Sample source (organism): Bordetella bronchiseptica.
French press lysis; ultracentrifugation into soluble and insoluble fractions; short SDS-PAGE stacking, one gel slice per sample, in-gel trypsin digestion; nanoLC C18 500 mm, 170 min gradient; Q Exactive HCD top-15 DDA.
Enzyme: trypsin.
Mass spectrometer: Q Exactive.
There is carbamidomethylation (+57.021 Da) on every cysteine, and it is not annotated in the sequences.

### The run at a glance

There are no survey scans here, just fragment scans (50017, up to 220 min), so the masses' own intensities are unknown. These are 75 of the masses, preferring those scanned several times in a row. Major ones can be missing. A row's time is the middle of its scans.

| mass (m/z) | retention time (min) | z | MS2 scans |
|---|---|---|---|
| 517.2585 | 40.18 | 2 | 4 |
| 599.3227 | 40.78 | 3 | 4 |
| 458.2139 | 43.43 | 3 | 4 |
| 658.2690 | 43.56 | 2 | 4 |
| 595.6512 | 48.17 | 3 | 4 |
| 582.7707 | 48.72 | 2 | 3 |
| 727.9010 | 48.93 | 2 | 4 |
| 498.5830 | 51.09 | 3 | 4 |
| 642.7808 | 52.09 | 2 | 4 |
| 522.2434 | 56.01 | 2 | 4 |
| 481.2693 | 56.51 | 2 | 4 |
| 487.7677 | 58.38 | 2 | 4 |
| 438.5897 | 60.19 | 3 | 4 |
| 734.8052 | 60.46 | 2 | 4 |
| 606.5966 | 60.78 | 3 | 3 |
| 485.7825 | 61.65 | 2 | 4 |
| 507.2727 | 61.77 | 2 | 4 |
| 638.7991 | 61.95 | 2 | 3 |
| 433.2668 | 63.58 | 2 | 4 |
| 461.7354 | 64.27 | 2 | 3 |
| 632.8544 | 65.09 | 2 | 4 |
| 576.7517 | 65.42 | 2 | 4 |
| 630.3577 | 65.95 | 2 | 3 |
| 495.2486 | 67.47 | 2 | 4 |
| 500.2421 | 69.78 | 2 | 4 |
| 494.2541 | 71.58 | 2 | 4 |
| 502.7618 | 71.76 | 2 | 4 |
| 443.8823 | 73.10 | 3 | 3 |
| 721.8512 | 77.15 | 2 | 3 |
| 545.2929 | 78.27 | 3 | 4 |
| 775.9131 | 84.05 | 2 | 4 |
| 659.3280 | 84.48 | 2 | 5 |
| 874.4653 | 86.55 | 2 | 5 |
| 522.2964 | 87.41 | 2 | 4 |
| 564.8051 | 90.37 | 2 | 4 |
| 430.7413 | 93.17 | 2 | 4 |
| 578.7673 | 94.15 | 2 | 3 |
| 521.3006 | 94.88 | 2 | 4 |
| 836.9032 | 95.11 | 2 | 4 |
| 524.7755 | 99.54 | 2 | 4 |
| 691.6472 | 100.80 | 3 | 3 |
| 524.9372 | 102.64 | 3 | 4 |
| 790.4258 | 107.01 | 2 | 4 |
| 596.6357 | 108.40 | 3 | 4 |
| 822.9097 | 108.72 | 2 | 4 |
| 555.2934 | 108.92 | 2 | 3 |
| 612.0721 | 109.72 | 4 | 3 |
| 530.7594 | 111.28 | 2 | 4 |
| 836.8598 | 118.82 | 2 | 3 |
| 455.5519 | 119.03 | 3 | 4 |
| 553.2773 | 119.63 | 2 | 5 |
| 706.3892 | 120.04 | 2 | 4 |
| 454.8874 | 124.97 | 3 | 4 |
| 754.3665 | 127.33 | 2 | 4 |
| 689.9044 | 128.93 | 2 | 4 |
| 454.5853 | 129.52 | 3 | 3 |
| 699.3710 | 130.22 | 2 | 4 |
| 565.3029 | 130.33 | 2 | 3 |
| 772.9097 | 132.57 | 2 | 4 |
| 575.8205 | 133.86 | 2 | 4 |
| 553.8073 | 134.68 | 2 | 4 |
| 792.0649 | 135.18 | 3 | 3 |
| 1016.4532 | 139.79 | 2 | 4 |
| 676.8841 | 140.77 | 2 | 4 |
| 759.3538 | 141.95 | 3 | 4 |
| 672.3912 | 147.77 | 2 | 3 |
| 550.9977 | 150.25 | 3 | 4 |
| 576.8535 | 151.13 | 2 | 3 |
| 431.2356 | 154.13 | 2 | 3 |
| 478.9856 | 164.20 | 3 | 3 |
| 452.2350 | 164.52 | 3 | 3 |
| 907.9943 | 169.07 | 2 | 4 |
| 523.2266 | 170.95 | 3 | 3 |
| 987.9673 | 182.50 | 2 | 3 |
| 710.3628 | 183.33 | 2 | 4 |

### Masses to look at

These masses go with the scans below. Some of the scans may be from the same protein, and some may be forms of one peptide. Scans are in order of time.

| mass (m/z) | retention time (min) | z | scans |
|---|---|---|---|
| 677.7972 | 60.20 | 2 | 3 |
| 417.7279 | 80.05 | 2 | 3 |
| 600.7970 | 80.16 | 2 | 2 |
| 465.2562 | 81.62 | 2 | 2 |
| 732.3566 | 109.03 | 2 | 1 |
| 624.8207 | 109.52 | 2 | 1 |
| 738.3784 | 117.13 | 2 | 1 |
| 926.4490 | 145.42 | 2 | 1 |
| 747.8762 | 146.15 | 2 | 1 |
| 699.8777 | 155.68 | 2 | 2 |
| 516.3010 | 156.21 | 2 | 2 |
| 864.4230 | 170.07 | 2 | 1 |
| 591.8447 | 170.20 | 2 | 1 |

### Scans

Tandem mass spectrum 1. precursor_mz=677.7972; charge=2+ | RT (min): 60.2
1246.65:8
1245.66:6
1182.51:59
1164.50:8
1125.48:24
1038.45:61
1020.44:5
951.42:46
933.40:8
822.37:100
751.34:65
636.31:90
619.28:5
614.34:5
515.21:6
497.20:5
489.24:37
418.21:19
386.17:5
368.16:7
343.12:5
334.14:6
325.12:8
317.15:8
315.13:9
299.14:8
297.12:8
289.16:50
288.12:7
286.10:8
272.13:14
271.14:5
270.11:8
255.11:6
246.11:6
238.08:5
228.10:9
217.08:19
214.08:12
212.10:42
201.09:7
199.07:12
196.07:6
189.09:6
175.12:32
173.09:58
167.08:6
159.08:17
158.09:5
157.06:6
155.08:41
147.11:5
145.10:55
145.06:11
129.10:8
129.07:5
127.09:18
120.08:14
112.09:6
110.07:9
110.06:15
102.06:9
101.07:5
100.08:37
Interpreted peaks: 175.12: y1 +R, 289.16: y2 +N, 418.21: y3 +E, 489.24: y4 +A, 636.31: y5 +F, 751.34: y6 +D, 822.37: y7 +A, 951.42: y8 +E, 1038.45: y9 +S, 1125.48: y10 +S, 1182.51: y11 +G, 173.09: b2 +AT, 317.15: b4 +GS, 158.09: y1-NH3, 272.13: y2-NH3, 619.28: y5-NH3, 933.40: y8-H2O, 1020.44: y9-H2O, 1164.50: y11-H2O, 155.08: b2-H2O, 212.10: b3-H2O, 299.14: b4-H2O, 386.17: b5-H2O, 515.21: b6-H2O, 145.10: a2, 145.06: internal GS, 159.08: internal TG, 189.09: internal SE-CO, 199.07: internal SE-H2O, 201.09: internal EA, 217.08: internal SE, 228.10: internal TGS-H2O, 246.11: internal TGS, 270.11: internal SEA-H2O, 288.12: internal SEA, 297.12: internal AEN-H2O, 315.13: internal AEN, 334.14: internal ADF, 102.06: imm(E), 112.09: imm(R-NH3), 120.08: imm(F)
Peptide candidates:
- ATGSSEADFAENR [0.99]

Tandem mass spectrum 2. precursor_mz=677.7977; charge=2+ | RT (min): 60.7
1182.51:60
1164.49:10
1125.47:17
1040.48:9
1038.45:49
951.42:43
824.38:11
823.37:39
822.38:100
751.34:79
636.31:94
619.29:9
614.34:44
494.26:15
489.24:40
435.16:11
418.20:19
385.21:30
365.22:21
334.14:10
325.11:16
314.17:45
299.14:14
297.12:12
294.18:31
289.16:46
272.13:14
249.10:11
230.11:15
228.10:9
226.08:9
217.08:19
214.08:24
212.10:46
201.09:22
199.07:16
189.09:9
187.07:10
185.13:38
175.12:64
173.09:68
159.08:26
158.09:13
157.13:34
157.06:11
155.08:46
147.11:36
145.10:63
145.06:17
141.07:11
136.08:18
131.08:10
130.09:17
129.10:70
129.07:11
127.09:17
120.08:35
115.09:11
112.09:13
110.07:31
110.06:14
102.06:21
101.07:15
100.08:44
Same precursor as scan 1. Shared peaks include scan 1's y4, y5, y6, y7, y8, y9, y10 and y11.
Interpreted peaks: 175.12: y1 +R, 289.16: y2 +N, 418.20: y3 +E, 489.24: y4 +A, 636.31: y5 +F, 751.34: y6 +D, 822.38: y7 +A, 951.42: y8 +E, 1038.45: y9 +S, 1125.47: y10 +S, 1182.51: y11 +G, 173.09: b2 +AT, 230.11: b3 +G, 158.09: y1-NH3, 619.29: y5-NH3, 1164.49: y11-H2O, 155.08: b2-H2O, 212.10: b3-H2O, 299.14: b4-H2O, 145.10: a2, 131.08: internal TG-CO, 141.07: internal TG-H2O, 145.06: internal GS, 159.08: internal TG, 187.07: internal AD, 189.09: internal SE-CO, 199.07: internal SE-H2O, 201.09: internal EA, 217.08: internal SE, 334.14: internal ADF, 102.06: imm(E), 112.09: imm(R-NH3), 120.08: imm(F)
Peptide candidates:
- ATGSSEADFAENR [0.99]

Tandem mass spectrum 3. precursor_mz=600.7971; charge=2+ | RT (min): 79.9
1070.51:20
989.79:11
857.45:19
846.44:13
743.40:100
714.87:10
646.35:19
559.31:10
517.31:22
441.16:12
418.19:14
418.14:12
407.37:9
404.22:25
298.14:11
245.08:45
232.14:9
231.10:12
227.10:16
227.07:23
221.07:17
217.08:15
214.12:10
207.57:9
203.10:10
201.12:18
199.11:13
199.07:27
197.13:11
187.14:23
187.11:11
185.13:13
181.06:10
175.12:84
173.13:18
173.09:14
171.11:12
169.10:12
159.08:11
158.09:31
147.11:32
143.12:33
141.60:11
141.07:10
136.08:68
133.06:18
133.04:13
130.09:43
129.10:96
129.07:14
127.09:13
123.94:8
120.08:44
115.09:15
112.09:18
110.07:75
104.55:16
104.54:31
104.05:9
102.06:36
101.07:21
Interpreted peaks: 175.12: y1 +R, 404.22: y4 +ASA, 517.31: y5 +I, 646.35: y6 +E, 743.40: y7 +P, 857.45: y8 +N, 245.08: b2 +ED, 158.09: y1-NH3, 227.07: b2-H2O, 441.16: b4-NH3, 102.06: a1, 217.08: a2, 112.09: imm(R-NH3)
Peptide candidates:
- EDVNPEIASAR [0.99]

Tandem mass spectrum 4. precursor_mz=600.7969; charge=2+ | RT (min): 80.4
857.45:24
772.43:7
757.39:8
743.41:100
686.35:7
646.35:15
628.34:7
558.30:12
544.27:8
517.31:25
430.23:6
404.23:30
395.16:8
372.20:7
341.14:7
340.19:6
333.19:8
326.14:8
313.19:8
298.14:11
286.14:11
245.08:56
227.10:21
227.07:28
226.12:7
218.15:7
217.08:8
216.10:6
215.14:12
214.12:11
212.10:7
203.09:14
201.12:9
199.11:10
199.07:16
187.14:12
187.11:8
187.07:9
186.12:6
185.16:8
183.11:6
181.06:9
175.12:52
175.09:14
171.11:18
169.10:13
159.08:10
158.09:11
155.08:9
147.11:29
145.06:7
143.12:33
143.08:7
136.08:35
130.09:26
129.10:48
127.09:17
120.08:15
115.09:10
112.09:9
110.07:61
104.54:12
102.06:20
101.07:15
The same precursor as scan 3. Recurring here: that scan's b2, y1, y4, y5, y6, y7 and y8.
Interpreted peaks: 175.12: y1 +R, 333.19: y3 +SA, 404.23: y4 +A, 517.31: y5 +I, 646.35: y6 +E, 743.41: y7 +P, 372.20: y7++, 857.45: y8 +N, 245.08: b2 +ED, 158.09: y1-NH3, 628.34: y6-H2O, 227.07: b2-H2O, 326.14: b3-H2O, 102.06: a1, 217.08: a2, 340.19: internal PEI, 341.14: internal NPE, 112.09: imm(R-NH3)
Peptide candidates:
- EDVNPEIASAR [0.99]

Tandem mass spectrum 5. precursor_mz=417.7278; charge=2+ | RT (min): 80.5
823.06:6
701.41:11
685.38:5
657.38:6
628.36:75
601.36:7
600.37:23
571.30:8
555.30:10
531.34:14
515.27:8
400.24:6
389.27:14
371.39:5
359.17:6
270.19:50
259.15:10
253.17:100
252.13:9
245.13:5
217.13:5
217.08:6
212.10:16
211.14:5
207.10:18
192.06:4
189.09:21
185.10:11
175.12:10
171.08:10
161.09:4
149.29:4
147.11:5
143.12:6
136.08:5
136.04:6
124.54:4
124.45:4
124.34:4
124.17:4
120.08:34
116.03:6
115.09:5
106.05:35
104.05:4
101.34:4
Interpreted peaks: -
Peptide candidates: unknown

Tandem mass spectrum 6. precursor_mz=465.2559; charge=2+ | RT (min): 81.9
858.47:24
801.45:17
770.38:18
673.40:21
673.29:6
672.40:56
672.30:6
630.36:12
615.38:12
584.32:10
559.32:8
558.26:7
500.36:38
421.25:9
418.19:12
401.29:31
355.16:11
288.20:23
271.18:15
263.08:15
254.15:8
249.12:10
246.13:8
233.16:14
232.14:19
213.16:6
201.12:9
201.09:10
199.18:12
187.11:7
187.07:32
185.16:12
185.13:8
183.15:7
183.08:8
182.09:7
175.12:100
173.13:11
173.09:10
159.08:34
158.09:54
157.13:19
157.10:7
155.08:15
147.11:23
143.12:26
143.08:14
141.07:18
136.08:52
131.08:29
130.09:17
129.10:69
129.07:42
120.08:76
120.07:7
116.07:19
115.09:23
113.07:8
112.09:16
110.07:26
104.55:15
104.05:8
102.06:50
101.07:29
Interpreted peaks: 175.12: y1 +R, 288.20: y2 +L, 401.29: y3 +I, 500.36: y4 +V, 615.38: y5 +D, 672.40: y6 +G, 801.45: y7 +E, 858.47: y8 +G, 129.07: b2 +AG, 158.09: y1-NH3, 271.18: y2-NH3, 101.07: a2, 102.06: imm(E), 112.09: imm(R-NH3)
Peptide candidates:
- AGEGDVILR [0.99]

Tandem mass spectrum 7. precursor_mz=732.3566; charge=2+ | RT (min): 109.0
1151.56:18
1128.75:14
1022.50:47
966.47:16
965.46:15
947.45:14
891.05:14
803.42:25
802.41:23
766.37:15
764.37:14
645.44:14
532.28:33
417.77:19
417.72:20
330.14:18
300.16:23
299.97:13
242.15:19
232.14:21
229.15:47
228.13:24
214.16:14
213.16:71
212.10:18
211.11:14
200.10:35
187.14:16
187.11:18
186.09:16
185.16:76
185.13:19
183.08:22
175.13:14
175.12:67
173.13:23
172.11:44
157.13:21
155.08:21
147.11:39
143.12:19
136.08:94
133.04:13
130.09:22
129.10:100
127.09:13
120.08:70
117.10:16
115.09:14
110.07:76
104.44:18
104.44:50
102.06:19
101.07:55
Interpreted peaks: -
Peptide candidates: no reliable match

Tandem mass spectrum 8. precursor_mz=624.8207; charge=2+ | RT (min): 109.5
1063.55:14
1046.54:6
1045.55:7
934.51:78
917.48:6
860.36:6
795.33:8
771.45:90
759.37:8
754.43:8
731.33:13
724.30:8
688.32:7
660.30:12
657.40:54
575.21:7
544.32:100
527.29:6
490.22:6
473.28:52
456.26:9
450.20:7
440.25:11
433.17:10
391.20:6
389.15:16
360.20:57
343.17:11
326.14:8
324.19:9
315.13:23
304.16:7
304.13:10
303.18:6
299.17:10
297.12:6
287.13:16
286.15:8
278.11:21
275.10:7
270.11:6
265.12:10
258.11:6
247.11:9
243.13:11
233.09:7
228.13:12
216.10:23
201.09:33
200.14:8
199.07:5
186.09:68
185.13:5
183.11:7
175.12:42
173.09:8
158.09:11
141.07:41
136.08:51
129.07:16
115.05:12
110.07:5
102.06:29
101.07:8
Interpreted peaks: 175.12: y1 +R, 303.18: y2 +Q, 360.20: y3 +G, 473.28: y4 +L, 544.32: y5 +A, 657.40: y6 +L, 771.45: y7 +N, 934.51: y8 +Y, 1063.55: y9 +E, 115.05: b2 +GG, 186.09: b3 +A, 315.13: b4 +E, 286.15: y2-NH3, 343.17: y3-NH3, 456.26: y4-NH3, 527.29: y5-NH3, 754.43: y7-NH3, 917.48: y8-NH3, 1045.55: y9-H2O, 297.12: b4-H2O, 575.21: b6-NH3, 158.09: a3, 287.13: a4, 129.07: internal GA, 173.09: internal AE-CO, 185.13: internal LA, 200.14: internal NL-CO, 201.09: internal AE, 228.13: internal NL, 258.11: internal GAE, 278.11: internal YN, 299.17: internal NLA, 391.20: internal YNL, 101.07: imm(Q), 102.06: imm(E), 136.08: imm(Y)
Peptide candidates:
- GGAEYNLALGQR [0.99]

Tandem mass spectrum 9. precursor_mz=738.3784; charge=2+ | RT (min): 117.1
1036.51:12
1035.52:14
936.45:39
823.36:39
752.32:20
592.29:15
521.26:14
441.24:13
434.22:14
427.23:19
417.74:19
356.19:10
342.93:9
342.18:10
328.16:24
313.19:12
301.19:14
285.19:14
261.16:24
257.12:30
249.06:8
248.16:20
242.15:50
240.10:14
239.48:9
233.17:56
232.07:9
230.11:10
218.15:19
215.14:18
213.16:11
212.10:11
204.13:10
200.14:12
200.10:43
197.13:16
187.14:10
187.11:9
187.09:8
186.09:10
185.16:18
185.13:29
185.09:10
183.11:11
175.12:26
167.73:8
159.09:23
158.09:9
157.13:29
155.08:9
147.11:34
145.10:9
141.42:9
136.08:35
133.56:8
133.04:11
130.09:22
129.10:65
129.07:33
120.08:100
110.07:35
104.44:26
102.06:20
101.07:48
Interpreted peaks: 147.11: y1 +K, 218.15: y2 +A, 434.22: y4 +SE, 521.26: y5 +S, 592.29: y6 +A, 752.32: y7 +C, 823.36: y8 +A, 936.45: y9 +I, 1035.52: y10 +V, 185.13: b2 +IA, 242.15: b3 +G, 313.19: b4 +A, 441.24: b5 +Q, 129.10: y1-H2O, 130.09: y1-NH3, 200.14: y2-H2O, 157.13: a2, 285.19: a4, 200.10: internal AGA, 257.12: internal GAQ, 328.16: internal AGAQ, 356.19: internal GAQV, 101.07: imm(Q), 102.06: imm(E), 133.04: imm(C(cam))
Peptide candidates:
- IAGAQVIACASSEAK [0.99]

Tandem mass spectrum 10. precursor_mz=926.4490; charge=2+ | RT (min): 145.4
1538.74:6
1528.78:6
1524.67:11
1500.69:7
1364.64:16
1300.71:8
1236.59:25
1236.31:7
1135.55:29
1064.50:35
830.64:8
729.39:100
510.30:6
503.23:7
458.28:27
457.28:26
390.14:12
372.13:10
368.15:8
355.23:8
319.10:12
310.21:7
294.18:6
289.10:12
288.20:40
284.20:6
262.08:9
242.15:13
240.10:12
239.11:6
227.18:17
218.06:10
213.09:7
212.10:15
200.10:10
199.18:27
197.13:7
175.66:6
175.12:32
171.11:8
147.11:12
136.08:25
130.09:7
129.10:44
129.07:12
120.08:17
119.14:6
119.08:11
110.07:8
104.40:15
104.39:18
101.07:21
Interpreted peaks: 175.12: y1 +R, 288.20: y2 +L, 729.39: y6, 1064.50: y9 +GYD, 1236.59: y11 +TA, 1364.64: y13 +GA, 1524.67: y14 +C, 227.18: b2 +LL, 310.21: b3-H2O, 199.18: a2, 129.07: internal GA, 213.09: internal DP, 218.06: internal CG, 262.08: internal TC, 289.10: internal CGA, 319.10: internal TCG, 390.14: internal TCGA, 101.07: imm(Q), 136.08: imm(Y)
Peptide candidates:
- LLTCGATAGYDPQTDLR [0.99]

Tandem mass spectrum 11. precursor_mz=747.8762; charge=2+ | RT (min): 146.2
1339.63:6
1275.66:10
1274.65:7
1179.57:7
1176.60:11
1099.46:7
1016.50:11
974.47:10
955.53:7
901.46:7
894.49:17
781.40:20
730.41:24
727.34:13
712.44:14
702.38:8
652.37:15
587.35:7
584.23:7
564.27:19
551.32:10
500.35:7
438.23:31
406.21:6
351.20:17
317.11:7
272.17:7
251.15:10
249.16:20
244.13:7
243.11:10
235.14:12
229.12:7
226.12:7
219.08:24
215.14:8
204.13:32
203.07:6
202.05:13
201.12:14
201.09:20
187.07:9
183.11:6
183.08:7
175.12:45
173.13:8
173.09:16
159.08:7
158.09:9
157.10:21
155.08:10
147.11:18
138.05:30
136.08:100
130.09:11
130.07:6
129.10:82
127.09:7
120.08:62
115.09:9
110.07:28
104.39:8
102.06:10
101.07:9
Interpreted peaks: 147.11: y1 +K, 204.13: y2 +G, 351.20: y3 +F, 438.23: y4 +S, 551.32: y5 +I, 652.37: y6 +T, 781.40: y7 +E, 894.49: y8 +I, 157.10: b2 +GV, 244.13: b3 +S, 130.09: y1-NH3, 226.12: b3-H2O, 584.23: b6-NH3, 129.10: a2, 317.11: internal SDN, 101.07: imm(Q), 102.06: imm(E), 120.08: imm(F)
Peptide candidates:
- GVSDNQIETISFGK [0.99]

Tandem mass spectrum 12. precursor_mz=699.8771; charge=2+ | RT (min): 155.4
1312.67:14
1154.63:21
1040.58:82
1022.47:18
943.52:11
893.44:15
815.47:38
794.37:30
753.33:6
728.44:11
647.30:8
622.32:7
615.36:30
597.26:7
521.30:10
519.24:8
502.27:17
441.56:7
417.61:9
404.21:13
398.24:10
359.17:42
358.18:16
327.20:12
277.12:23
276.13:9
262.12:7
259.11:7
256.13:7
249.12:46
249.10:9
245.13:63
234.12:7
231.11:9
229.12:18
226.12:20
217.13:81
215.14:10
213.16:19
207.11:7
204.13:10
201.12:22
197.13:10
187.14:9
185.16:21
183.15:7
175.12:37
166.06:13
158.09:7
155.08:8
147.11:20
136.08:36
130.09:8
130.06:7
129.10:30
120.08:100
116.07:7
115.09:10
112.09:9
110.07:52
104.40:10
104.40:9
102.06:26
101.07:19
Interpreted peaks: 175.12: y1 +R, 502.27: y4 +AQQ, 615.36: y5 +L, 728.44: y6 +I, 815.47: y7 +S, 943.52: y8 +Q, 1040.58: y9 +P, 1154.63: y10 +N, 245.13: b2 +PF, 359.17: b3 +N, 158.09: y1-NH3, 217.13: a2, 201.12: internal SI, 226.12: internal PQ, 234.12: internal FN-CO, 262.12: internal FN, 101.07: imm(Q), 112.09: imm(R-NH3), 120.08: imm(F)
Peptide candidates:
- PFNPQSILAQQR [0.99]

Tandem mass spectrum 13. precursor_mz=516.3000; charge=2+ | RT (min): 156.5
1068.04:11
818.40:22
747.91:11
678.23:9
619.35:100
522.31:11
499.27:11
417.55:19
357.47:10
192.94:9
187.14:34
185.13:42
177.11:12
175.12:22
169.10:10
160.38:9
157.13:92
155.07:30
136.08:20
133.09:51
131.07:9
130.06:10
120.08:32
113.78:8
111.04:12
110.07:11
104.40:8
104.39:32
Interpreted peaks: 175.12: y1 +R, 522.31: y4 +AYL, 619.35: y5 +P, 185.13: b2 +AL, 157.13: a2, 169.10: internal PA, 136.08: imm(Y)
Peptide candidates:
- ALLDPAYLR [0.70]
- another sequence or form [0.30]

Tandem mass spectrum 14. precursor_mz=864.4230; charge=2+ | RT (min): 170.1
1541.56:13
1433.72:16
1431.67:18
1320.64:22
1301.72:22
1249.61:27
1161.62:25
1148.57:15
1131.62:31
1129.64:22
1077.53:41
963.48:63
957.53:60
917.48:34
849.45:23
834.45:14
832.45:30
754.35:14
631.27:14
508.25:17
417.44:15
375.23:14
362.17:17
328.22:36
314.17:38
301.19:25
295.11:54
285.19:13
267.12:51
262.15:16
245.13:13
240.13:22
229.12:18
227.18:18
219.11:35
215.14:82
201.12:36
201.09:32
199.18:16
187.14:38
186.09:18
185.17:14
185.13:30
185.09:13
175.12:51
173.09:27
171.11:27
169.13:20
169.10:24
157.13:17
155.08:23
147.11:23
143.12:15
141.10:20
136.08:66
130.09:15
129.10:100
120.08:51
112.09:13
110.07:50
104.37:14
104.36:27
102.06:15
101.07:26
Interpreted peaks: 175.12: y1 +R, 963.48: y9, 1077.53: y10 +N, 1148.57: y11 +A, 1249.61: y12 +T, 1320.64: y13 +A, 1433.72: y14 +I, 295.11: b2 +YM, 267.12: a2, 102.06: imm(E), 112.09: imm(R-NH3), 136.08: imm(Y)
Peptide candidates:
- YMIATANPLASEAGYR [0.90]
Looks chimeric with: EALIAVTIPERPGSFK, 2+, precursor 864.49. Ions: 147.11: y1, 201.09: b2, 314.17: b3, 917.48: y8, 1131.62: y10, 1301.72: y12

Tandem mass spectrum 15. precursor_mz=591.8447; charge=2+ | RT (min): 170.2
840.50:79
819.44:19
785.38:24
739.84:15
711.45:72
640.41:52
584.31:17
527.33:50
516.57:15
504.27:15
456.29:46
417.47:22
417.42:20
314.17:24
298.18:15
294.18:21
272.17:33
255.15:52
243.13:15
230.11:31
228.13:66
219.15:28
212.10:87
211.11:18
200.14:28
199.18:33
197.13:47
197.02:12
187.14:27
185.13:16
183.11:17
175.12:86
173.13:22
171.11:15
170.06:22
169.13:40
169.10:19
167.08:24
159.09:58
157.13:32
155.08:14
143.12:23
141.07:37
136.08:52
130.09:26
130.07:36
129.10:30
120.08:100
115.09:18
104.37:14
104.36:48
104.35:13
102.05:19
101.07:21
Interpreted peaks: 175.12: y1 +R, 456.29: y4 +PAL, 527.33: y5 +A, 640.41: y6 +L, 711.45: y7 +A, 840.50: y8 +E, 230.11: b3 +GTA, 141.07: b2-H2O, 212.10: b3-H2O, 314.17: internal ALE, 102.05: imm(E)
Peptide candidates:
- GTALEALAPALR [0.99]

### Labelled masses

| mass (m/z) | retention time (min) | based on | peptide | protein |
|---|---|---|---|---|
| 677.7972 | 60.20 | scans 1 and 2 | ATGSSEADFAENR | pal |
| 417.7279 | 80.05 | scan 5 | no label | - |
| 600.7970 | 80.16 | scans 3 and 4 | EDVNPEIASAR | ggt |
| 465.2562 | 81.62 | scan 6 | AGEGDVILR | Chlorophyll synthesis pathway protein BchC (A0ABR4RK63) |
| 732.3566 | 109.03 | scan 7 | no label | - |
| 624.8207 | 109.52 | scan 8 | GGAEYNLALGQR | pal |
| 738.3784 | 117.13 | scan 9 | IAGAQVIACASSEAK | Chlorophyll synthesis pathway protein BchC (A0ABR4RK63) |
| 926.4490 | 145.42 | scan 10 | LLTCGATAGYDPQTDLR | Chlorophyll synthesis pathway protein BchC (A0ABR4RK63) |
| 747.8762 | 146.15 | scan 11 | GVSDNQIETISFGK | pal |
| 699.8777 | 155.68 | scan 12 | PFNPQSILAQQR | pal |
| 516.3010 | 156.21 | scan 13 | ALLDPAYLR (uncertain) | ggt, if the peptide is right |
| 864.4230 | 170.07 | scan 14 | YMIATANPLASEAGYR | ggt |
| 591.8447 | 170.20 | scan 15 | GTALEALAPALR | ggt |

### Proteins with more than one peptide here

- Scans 1, 2, 8, 11 and 12: 4 peptides of Peptidoglycan-associated lipoprotein (pal, A0ABR4RIK5). These scans cover residues 48-59, 103-114, 127-140 and 145-157 of its 165 residues.
- Scans 3, 4, 14 and 15: 3 peptides of Glutathione hydrolase proenzyme (ggt, A0A0H3LQ54). These scans cover residues 31-41, 52-67 and 533-544 of its 584 residues. Scan 13 may belong here too.
- Scans 6, 9 and 10: 3 peptides of Chlorophyll synthesis pathway protein BchC (L490_0087, A0ABR4RK63). These scans cover residues 26-34, 175-189 and 254-270 of its 335 residues.